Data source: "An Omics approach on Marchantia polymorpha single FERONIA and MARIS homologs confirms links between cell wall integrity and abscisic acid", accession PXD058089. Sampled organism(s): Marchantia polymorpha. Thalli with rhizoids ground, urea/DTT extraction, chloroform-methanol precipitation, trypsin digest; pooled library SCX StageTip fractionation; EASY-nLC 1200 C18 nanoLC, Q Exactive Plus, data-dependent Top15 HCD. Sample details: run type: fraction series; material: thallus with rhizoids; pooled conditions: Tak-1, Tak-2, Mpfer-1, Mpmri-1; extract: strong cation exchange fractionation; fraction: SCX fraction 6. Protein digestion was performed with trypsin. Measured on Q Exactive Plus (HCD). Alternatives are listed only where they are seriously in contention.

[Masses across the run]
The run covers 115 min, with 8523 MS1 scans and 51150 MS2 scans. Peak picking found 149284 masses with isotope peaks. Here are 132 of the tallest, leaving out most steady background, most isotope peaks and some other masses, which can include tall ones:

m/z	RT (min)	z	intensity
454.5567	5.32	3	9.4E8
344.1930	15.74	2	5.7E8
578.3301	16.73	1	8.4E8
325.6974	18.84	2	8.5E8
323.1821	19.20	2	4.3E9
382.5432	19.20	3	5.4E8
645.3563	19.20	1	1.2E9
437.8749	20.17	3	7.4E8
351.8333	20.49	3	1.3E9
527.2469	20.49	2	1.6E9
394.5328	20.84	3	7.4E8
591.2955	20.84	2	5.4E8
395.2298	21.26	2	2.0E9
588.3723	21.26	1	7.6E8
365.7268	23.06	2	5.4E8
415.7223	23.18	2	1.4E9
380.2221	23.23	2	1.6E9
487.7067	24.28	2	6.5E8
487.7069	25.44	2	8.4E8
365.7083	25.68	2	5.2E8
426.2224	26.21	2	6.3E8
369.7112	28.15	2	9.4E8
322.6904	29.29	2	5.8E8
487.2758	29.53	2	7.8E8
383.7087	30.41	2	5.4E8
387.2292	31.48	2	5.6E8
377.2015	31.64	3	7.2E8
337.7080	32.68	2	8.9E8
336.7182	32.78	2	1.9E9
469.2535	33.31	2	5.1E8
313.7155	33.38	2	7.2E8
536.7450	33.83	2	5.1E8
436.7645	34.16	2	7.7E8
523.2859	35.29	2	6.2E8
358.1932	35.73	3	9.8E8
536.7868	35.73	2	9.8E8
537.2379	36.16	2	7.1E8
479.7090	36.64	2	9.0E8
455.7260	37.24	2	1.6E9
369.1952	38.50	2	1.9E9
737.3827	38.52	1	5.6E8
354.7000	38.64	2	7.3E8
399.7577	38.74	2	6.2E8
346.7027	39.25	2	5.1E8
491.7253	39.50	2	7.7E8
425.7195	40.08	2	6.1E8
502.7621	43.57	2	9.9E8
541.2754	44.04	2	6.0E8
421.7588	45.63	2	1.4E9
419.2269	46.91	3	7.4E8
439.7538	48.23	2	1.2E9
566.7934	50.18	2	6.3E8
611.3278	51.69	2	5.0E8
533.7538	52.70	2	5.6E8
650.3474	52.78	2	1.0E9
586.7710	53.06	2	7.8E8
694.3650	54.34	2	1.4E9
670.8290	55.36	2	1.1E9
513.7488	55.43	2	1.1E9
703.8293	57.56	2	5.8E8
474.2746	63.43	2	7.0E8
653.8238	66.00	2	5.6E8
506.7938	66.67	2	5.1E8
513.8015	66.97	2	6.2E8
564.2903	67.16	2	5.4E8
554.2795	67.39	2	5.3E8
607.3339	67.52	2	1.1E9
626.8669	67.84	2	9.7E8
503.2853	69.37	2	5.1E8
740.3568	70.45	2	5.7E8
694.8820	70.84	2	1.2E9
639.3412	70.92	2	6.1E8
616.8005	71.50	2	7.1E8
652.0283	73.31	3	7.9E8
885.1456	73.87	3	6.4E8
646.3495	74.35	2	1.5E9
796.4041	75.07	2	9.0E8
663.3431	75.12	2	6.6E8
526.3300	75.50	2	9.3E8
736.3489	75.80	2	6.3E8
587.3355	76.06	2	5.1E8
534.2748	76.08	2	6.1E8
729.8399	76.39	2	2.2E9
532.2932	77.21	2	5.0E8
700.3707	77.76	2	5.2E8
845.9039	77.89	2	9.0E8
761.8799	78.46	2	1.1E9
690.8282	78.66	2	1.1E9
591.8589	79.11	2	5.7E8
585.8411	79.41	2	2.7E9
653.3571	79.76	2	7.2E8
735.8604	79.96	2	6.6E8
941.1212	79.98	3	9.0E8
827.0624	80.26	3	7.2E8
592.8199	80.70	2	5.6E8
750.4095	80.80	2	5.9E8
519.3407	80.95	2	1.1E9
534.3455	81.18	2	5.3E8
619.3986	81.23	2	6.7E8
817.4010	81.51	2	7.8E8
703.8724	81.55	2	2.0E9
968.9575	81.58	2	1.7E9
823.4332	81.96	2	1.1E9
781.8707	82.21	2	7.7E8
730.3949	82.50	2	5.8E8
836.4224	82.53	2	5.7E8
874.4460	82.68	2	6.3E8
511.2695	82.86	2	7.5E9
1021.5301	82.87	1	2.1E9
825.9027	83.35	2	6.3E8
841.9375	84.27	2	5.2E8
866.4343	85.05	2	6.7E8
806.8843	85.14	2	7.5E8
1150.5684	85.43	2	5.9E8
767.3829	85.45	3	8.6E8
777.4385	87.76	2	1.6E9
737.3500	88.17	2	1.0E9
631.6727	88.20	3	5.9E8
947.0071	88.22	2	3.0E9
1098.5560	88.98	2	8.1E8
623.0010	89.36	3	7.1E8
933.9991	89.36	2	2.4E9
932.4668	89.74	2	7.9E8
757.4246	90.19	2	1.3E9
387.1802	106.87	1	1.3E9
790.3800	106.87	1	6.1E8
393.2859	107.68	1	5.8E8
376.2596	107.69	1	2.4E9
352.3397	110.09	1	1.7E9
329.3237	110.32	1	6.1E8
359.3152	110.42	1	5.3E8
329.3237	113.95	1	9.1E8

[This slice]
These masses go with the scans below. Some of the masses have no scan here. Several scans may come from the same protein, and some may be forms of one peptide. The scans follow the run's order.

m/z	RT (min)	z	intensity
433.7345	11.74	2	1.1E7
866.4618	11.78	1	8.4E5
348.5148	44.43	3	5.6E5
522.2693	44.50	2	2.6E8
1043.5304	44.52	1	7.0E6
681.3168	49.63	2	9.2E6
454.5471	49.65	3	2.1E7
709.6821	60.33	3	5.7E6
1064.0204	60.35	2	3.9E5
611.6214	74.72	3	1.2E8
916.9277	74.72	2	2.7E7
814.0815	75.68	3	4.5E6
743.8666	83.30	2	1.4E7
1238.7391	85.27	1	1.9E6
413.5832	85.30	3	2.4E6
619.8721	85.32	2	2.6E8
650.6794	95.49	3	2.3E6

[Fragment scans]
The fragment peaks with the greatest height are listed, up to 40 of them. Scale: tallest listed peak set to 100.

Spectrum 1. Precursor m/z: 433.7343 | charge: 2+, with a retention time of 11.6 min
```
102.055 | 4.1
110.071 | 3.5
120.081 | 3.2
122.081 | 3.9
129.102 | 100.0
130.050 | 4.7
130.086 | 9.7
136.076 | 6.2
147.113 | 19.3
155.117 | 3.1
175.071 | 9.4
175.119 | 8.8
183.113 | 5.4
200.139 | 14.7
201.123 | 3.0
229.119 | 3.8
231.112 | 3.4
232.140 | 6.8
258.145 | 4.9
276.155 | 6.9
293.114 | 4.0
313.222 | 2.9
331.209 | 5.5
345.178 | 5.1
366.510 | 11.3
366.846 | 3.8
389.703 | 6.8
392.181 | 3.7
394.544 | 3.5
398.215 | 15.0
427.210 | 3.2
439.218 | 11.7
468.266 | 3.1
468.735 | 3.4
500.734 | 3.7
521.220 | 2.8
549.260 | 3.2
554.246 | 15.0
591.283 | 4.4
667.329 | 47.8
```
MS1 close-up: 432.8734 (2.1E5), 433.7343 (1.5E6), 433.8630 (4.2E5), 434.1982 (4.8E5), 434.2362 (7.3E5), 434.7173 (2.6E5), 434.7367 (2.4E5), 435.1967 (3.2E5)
Interpreted peaks:
- y1 +K, 147.113
- y2 +E, 276.155
- y3 +Y, 439.218
- y4 +D, 554.246
- y5 +I, 667.329
- y6^2 +K, 398.215
- b2 +AK, 200.139
- b3 +I, 313.222
- y1-H2O, 129.102
- y1-NH3, 130.086
- y2-H2O, 258.145
- y6-NH3^2, 389.703
- b2-NH3, 183.113
- int(ID-CO), 201.123
- int(ID), 229.119
- int(YE), 293.114
- int(IDY), 392.181
- int(IDYE), 521.220
- Imm-E, 102.055
- Imm-Y, 136.076
Best match: AKIDYEK
Confidence: 95%
Protein: S-adenosylmethionine synthase (MARPO_0657s0001, A0A2R6VYI4)

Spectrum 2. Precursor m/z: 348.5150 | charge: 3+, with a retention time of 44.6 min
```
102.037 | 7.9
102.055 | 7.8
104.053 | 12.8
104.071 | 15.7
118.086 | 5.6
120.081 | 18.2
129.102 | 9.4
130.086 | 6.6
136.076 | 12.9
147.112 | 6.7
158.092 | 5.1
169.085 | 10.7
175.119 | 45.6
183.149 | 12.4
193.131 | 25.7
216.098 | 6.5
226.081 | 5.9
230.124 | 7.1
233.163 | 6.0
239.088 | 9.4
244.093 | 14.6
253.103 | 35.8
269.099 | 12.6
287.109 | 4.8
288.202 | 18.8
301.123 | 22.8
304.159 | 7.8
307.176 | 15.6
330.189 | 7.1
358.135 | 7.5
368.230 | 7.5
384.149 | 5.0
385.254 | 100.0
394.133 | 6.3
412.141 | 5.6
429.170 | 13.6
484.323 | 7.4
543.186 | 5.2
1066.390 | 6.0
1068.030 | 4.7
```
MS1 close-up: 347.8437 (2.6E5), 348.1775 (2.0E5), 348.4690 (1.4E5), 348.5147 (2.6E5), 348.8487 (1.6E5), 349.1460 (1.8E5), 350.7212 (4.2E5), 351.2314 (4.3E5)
Interpreted peaks:
- y1 +R, 175.119
- y2 +I, 288.202
- y3 +P, 385.254
- y3^2, 193.131
- y4 +V, 484.323
- b2 +NE, 244.093
- b4 +GG, 358.135
- b5 +A, 429.170
- y1-NH3, 158.092
- y3-NH3, 368.230
- b2-H2O, 226.081
- b5-NH3, 412.141
- b6-NH3, 543.186
- a2, 216.098
- Imm-E, 102.055
- Imm-M, 104.053
Best match: NEGGAMVPIR
Confidence: 99%
Protein: S-adenosylmethionine synthase (MARPO_0657s0001, A0A2R6VYI4)

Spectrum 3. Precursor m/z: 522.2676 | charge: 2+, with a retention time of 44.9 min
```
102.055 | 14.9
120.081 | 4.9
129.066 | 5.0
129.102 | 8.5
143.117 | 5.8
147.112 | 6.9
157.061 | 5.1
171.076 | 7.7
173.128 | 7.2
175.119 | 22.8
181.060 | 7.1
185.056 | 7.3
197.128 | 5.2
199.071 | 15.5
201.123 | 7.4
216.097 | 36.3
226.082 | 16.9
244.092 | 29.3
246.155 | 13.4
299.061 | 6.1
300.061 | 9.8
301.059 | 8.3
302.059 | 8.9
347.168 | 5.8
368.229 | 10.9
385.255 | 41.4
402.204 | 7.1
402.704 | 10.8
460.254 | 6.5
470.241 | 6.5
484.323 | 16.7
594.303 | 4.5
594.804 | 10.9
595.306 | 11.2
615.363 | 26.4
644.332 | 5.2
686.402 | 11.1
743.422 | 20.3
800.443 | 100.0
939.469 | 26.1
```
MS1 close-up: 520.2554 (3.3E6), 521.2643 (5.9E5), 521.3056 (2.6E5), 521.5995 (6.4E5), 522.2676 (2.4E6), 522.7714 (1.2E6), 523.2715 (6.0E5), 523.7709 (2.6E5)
Same neutral mass as scan 2, in a different charge state and at about the same time. The peaks in common include that scan's b2, y1, y3 and y4.
Interpreted peaks:
- y1 +R, 175.119
- y3 +PI, 385.255
- y4 +V, 484.323
- y5 +M, 615.363
- y6 +A, 686.402
- y7 +G, 743.422
- y8 +G, 800.443
- b2 +NE, 244.092
- y3-NH3, 368.229
- b2-H2O, 226.082
- a2, 216.097
- int(GA), 129.066
- int(VP), 197.128
- Imm-E, 102.055
Best match: NEGGAMVPIR
Confidence: 99%
Protein: S-adenosylmethionine synthase (MARPO_0657s0001, A0A2R6VYI4)

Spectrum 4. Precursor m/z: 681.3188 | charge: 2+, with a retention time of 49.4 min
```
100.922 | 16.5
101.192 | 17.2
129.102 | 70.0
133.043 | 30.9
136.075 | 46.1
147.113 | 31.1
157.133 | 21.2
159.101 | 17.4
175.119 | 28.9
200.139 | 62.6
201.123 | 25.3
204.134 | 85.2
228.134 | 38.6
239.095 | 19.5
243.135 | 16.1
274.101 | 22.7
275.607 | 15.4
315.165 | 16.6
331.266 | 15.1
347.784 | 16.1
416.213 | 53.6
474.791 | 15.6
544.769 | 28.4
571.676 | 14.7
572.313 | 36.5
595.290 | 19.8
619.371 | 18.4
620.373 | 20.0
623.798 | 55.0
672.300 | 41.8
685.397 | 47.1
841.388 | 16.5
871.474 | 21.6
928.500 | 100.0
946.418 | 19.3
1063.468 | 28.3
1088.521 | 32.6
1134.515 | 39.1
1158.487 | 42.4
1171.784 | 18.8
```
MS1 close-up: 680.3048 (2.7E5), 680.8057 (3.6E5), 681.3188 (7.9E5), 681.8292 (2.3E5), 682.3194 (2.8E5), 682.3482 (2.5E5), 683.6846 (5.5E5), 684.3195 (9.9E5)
Interpreted peaks:
- y1 +K, 147.113
- y2 +G, 204.134
- y4 +PD, 416.213
- y5 +R, 572.313
- y6 +L, 685.397
- y7 +W, 871.474
- y8 +G, 928.500
- y9 +C[+57.0215], 1088.521
- y9^2, 544.769
- y10^2 +T, 595.290
- y11^2 +G, 623.798
- b3 +DGT, 274.101
- b8, 946.418
- b10 +PD, 1158.487
- y1-H2O, 129.102
- precursor-H2O^2, 672.300
- Imm-C(cam), 133.043
Best match: DGTC[+57.0215]GWLRPDGK
Confidence: 99%
Protein: S-adenosylmethionine synthase (MARPO_0657s0001, A0A2R6VYI4)

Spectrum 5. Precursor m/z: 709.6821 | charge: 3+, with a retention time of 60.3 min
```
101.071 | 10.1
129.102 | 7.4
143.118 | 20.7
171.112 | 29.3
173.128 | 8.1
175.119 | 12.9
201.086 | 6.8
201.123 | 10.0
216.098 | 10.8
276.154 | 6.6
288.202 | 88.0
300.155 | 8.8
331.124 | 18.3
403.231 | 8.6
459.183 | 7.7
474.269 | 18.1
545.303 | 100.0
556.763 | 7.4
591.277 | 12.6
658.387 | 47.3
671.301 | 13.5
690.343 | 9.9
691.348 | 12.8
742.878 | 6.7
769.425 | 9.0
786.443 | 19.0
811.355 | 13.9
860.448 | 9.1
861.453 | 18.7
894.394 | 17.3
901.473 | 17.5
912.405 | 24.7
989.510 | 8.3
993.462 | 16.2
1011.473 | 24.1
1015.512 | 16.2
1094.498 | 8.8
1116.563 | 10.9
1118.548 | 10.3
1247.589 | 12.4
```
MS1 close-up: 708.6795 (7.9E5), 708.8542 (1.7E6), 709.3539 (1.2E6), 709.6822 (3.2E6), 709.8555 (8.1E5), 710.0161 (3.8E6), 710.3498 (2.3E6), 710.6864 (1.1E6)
Interpreted peaks:
- y1 +R, 175.119
- y2 +L, 288.202
- y3 +D, 403.231
- y4 +A, 474.269
- y5 +A, 545.303
- y6 +I, 658.387
- y7 +Q, 786.443
- y8 +D, 901.473
- y9 +N, 1015.512
- y10 +T, 1116.563
- b2 +IS, 201.123
- b7, 811.355
- b8 +T, 912.405
- b9 +V, 1011.473
- b10^2 +T, 556.763
- b12^2 +ND, 671.301
- y7-NH3, 769.425
- b8-H2O, 894.394
- b9-H2O, 993.462
- a2, 173.128
- int(TN), 216.098
- int(ADL), 300.155
- int(TND), 331.124
- int(TNDQ), 459.183
- Imm-Q, 101.071
Best match: ISTQHDETVTNDQIAADLR
Confidence: 99%
Protein: S-adenosylmethionine synthase (MARPO_0657s0001, A0A2R6VYI4)

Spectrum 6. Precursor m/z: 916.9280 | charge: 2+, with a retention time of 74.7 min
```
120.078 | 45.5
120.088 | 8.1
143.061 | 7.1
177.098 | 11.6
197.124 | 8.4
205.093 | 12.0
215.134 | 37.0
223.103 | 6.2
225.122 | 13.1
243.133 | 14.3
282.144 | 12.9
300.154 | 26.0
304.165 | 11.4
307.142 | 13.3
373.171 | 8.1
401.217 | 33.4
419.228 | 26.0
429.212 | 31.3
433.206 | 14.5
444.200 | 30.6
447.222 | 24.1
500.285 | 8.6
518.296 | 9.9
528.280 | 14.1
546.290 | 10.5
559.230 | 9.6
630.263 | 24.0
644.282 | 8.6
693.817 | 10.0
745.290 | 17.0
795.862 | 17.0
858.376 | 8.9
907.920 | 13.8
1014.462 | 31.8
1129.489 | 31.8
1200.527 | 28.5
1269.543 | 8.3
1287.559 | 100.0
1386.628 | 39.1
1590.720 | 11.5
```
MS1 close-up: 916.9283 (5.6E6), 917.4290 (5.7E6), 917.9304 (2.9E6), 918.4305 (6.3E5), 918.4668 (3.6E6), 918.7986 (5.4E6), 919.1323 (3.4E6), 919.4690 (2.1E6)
Interpreted peaks:
- y2 +C[+57.0215]K, 307.142
- y3 +H, 444.200
- y4 +D, 559.230
- y5 +A, 630.263
- y6 +D, 745.290
- y7 +L, 858.376
- y9 +VG, 1014.462
- y10 +D, 1129.489
- y11 +A, 1200.527
- y12 +S, 1287.559
- y12^2, 644.282
- y13 +V, 1386.628
- y13^2, 693.817
- y15 +GF, 1590.720
- y15^2, 795.862
- b2 +EI, 243.133
- b3 +G, 300.154
- b4 +F, 447.222
- b5 +V, 546.290
- y12-H2O, 1269.543
- b2-H2O, 225.122
- b3-H2O, 282.144
- b4-H2O, 429.212
- b5-H2O, 528.280
- a4, 419.228
- a5, 518.296
- precursor-H2O^2, 907.920
- int(GFV), 304.165
- int(VSAD), 373.171
- Imm-F, 120.078
Best match: EIGFVSADVGLDADHC[+57.0215]K
Confidence: 99%
Protein: S-adenosylmethionine synthase (MARPO_0657s0001, A0A2R6VYI4)

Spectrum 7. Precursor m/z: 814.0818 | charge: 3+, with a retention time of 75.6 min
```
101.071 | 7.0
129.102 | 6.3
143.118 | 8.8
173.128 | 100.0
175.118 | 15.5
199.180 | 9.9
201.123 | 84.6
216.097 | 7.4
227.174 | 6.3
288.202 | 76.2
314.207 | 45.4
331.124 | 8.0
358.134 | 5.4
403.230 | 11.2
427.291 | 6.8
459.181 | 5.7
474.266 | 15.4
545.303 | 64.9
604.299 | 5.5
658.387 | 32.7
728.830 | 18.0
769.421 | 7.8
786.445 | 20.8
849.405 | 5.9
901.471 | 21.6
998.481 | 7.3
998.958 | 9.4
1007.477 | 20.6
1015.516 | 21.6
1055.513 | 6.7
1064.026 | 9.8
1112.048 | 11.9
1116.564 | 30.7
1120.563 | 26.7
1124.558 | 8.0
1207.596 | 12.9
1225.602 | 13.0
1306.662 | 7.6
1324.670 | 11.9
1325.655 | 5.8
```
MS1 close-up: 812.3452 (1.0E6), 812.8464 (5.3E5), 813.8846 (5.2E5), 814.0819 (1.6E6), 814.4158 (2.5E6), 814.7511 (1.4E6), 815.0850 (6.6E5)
Compared with scan 5, this peptide measures about 313.20 Da heavier. Recurring here: that scan's y3, y4, y5, y6, y7, y8, y9 and y10. Moved by the same mass: that scan's b7 to 1124.558 (b10 here), b8 to 1225.602 (b11 here), b9 to 1324.670 (b12 here).
Interpreted peaks:
- y1 +R, 175.118
- y2 +L, 288.202
- y3 +D, 403.230
- y4 +A, 474.266
- y5 +A, 545.303
- y6 +I, 658.387
- y7 +Q, 786.445
- y8 +D, 901.471
- y9 +N, 1015.516
- y10 +T, 1116.564
- y15^2, 849.405
- y18^2 +STQ, 1007.477
- y19^2 +I, 1064.026
- y20^2 +L, 1120.563
- b2 +TV, 201.123
- b3 +L, 314.207
- b4 +I, 427.291
- b10, 1124.558
- b11 +T, 1225.602
- b12 +V, 1324.670
- y7-NH3, 769.421
- y9-NH3, 998.481
- y18-NH3^2, 998.958
- y19-NH3^2, 1055.513
- y20-NH3^2, 1112.048
- b11-H2O, 1207.596
- b11-H2O^2, 604.299
- b12-H2O, 1306.662
- a2, 173.128
- int(LI-CO), 199.180
- int(TN), 216.097
- int(LI), 227.174
- int(TND), 331.124
- int(NDQ), 358.134
- int(TNDQ), 459.181
- Imm-Q, 101.071
Best match: TVLISTQHDETVTNDQIAADLR
Confidence: 99%
Protein: S-adenosylmethionine synthase (MARPO_0657s0001, A0A2R6VYI4)

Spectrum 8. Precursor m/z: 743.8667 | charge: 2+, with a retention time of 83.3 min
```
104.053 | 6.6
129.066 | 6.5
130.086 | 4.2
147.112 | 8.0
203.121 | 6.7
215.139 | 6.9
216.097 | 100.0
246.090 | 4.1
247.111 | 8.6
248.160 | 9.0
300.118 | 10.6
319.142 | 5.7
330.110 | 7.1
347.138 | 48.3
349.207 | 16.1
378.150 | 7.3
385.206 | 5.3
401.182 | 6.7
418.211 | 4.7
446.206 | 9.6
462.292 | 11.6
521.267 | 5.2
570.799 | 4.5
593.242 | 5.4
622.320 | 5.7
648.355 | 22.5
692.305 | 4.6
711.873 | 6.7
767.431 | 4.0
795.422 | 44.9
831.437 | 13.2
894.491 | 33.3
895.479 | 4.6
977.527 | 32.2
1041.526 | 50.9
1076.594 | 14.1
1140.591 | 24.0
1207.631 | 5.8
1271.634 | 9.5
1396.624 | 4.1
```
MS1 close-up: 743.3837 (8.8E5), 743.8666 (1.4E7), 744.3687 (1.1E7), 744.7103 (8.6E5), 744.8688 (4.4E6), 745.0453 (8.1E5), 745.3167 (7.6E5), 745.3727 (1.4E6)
Interpreted peaks:
- y1 +K, 147.112
- y2 +T, 248.160
- y3 +T, 349.207
- y4 +I, 462.292
- y6 +GE, 648.355
- y7 +F, 795.422
- y8 +V, 894.491
- y9 +M[+15.9949], 1041.526
- y9^2, 521.267
- y10 +V, 1140.591
- y10^2, 570.799
- y11 +M, 1271.634
- b2 +TN, 216.097
- b3 +M, 347.138
- b4 +V, 446.206
- b5 +M[+15.9949], 593.242
- b6 +V, 692.305
- y1-NH3, 130.086
- y9-CH4SO, 977.527
- y10-CH4SO, 1076.594
- y11-CH4SO, 1207.631
- b3-NH3, 330.110
- a3, 319.142
- a4, 418.211
- int(IT), 215.139
- int(NM), 246.090
- int(VM[+15.9949]), 247.111
- int(MVM[+15.9949]), 378.150
- Imm-M, 104.053
Best match: TNMVM[+15.9949]VFGEITTK
Confidence: 99%
Protein: S-adenosylmethionine synthase (MARPO_0657s0001, A0A2R6VYI4)

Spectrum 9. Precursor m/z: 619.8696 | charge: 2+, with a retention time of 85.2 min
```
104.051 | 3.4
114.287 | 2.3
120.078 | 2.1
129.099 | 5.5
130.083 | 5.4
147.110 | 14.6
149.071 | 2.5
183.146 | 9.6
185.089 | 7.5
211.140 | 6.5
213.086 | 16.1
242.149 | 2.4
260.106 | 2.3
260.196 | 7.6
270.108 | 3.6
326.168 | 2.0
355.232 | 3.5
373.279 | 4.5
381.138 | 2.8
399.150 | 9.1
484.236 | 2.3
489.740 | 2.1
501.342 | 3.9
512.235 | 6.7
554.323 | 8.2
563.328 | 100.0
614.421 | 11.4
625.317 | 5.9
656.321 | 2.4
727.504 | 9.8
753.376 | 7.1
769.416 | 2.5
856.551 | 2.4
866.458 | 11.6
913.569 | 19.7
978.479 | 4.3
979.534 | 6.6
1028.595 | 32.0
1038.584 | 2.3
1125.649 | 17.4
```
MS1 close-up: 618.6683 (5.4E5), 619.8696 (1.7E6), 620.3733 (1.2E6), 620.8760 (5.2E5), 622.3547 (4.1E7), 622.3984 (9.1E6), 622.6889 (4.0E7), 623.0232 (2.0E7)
Interpreted peaks:
- y2 +IK, 260.196
- y3 +I, 373.279
- y4 +Q, 501.342
- y5 +L, 614.421
- y6 +I, 727.504
- y7 +E, 856.551
- y8 +G, 913.569
- y9 +D, 1028.595
- y10 +P, 1125.649
- y10^2, 563.328
- b2 +IP, 211.140
- b3 +D, 326.168
- b5 +GE, 512.235
- b6 +I, 625.317
- b8 +LQ, 866.458
- b9 +I, 979.534
- y10-H2O^2, 554.323
- a2, 183.146
- a5, 484.236
- int(PD), 213.086
- int(LQ), 242.149
- int(PDG), 270.108
- int(ILQ), 355.232
- int(PDGE), 399.150
Best match: IPDGEILQIIK
Confidence: 99%
Protein: S-adenosylmethionine synthase (MARPO_0657s0001, A0A2R6VYI4)

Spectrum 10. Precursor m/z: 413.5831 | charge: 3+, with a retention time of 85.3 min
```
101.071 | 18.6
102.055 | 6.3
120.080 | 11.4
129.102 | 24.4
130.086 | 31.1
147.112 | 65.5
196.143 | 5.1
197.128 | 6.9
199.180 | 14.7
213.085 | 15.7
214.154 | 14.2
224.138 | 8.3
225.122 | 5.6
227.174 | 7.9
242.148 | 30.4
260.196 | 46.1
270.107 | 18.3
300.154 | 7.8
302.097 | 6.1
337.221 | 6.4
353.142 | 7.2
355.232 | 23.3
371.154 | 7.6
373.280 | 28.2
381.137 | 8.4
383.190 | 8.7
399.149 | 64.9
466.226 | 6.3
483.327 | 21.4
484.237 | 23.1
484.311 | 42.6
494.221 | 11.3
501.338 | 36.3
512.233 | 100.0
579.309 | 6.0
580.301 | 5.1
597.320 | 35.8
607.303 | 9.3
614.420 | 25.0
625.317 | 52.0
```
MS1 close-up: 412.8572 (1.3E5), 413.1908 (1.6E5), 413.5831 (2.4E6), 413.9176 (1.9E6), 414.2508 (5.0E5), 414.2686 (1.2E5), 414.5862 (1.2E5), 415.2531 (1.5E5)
Same neutral mass as scan 9, at another charge and at about the same time. Shared peaks include that scan's b5, b6, y2, y3, y4 and y5.
Interpreted peaks:
- y1 +K, 147.112
- y2 +I, 260.196
- y3 +I, 373.280
- y4 +Q, 501.338
- y5 +L, 614.420
- b4, 383.190
- b5 +E, 512.233
- b6 +I, 625.317
- y1-H2O, 129.102
- y1-NH3, 130.086
- y4-H2O, 483.327
- y4-NH3, 484.311
- b5-H2O, 494.221
- b6-H2O, 607.303
- a5, 484.237
- a6, 597.320
- int(IL-CO), 199.180
- int(PD), 213.085
- int(LQ-CO), 214.154
- int(IL), 227.174
- int(LQ), 242.148
- int(PDG), 270.107
- int(GEI), 300.154
- int(DGE), 302.097
- int(ILQ), 355.232
- int(PDGE), 399.149
- Imm-Q, 101.071
- Imm-E, 102.055
Best match: IPDGEILQIIK
Confidence: 99%
Protein: S-adenosylmethionine synthase (MARPO_0657s0001, A0A2R6VYI4)

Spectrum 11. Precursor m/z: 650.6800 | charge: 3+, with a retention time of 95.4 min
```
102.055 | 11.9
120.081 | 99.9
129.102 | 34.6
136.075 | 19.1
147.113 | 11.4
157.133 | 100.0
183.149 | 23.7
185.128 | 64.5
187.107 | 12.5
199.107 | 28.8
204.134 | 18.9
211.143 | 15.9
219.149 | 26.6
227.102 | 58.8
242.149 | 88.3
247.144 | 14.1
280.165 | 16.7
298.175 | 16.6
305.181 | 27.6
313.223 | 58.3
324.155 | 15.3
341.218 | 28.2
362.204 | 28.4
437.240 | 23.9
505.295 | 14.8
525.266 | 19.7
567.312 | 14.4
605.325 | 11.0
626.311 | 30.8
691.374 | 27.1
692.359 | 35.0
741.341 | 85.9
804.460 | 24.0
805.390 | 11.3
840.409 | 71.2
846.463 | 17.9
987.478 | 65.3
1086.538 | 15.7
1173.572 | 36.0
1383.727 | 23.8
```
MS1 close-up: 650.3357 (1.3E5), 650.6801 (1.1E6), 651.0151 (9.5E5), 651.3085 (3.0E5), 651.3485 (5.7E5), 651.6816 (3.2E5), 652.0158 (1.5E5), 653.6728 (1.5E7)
Interpreted peaks:
- y1 +K, 147.113
- y2 +G, 204.134
- y3 +T, 305.181
- y4 +G, 362.204
- y5 +Y, 525.266
- y6 +T, 626.311
- y7 +D, 741.341
- y8 +V, 840.409
- y9 +F, 987.478
- y10 +V, 1086.538
- y11 +S, 1173.572
- y13^2 +PL, 692.359
- b2 +AI, 185.128
- b3 +G, 242.149
- b4 +V, 341.218
- b6 +PE, 567.312
- y1-H2O, 129.102
- y2-NH3, 187.107
- b9-H2O, 846.463
- a2, 157.133
- a4, 313.223
- int(PL-CO), 183.149
- int(PE-CO), 199.107
- int(PL), 211.143
- int(VF-CO), 219.149
- int(PE), 227.102
- int(VF), 247.144
- int(PLS-H2O), 280.165
- int(PLS), 298.175
- int(PEP), 324.155
- int(PEPL), 437.240
- Imm-E, 102.055
- Imm-F, 120.081
- Imm-Y, 136.075
Best match: AIGVPEPLSVFVDTYGTGK
Confidence: 99%
Protein: S-adenosylmethionine synthase (MARPO_0657s0001, A0A2R6VYI4)

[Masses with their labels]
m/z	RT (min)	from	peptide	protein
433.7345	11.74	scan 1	AKIDYEK	S-adenosylmethionine synthase (A0A2R6VYI4)
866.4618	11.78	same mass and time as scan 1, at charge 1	AKIDYEK	S-adenosylmethionine synthase (A0A2R6VYI4)
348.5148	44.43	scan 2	NEGGAMVPIR	S-adenosylmethionine synthase (A0A2R6VYI4)
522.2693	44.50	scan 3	NEGGAMVPIR	S-adenosylmethionine synthase (A0A2R6VYI4)
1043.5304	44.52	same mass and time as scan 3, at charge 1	NEGGAMVPIR	S-adenosylmethionine synthase (A0A2R6VYI4)
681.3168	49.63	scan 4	DGTC[+57.0215]GWLRPDGK	S-adenosylmethionine synthase (A0A2R6VYI4)
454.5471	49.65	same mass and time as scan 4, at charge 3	DGTC[+57.0215]GWLRPDGK	S-adenosylmethionine synthase (A0A2R6VYI4)
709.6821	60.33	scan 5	ISTQHDETVTNDQIAADLR	S-adenosylmethionine synthase (A0A2R6VYI4)
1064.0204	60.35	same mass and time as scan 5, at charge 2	ISTQHDETVTNDQIAADLR	S-adenosylmethionine synthase (A0A2R6VYI4)
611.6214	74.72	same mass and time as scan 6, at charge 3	EIGFVSADVGLDADHC[+57.0215]K	S-adenosylmethionine synthase (A0A2R6VYI4)
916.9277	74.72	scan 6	EIGFVSADVGLDADHC[+57.0215]K	S-adenosylmethionine synthase (A0A2R6VYI4)
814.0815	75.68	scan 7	TVLISTQHDETVTNDQIAADLR	S-adenosylmethionine synthase (A0A2R6VYI4)
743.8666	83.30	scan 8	TNMVM[+15.9949]VFGEITTK	S-adenosylmethionine synthase (A0A2R6VYI4)
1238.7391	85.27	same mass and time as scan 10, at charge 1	IPDGEILQIIK	S-adenosylmethionine synthase (A0A2R6VYI4)
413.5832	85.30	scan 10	IPDGEILQIIK	S-adenosylmethionine synthase (A0A2R6VYI4)
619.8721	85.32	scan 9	IPDGEILQIIK	S-adenosylmethionine synthase (A0A2R6VYI4)
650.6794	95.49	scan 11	AIGVPEPLSVFVDTYGTGK	S-adenosylmethionine synthase (A0A2R6VYI4)

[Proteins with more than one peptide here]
- Scans 1, 2, 3, 4, 5, 6, 7, 8, 9, 10 and 11: 9 peptides of S-adenosylmethionine synthase (MARPO_0657s0001, A0A2R6VYI4). These scans cover residues 48-67, 75-91, 158-169, 178-187, 190-211 and 309-338 of its 393 residues.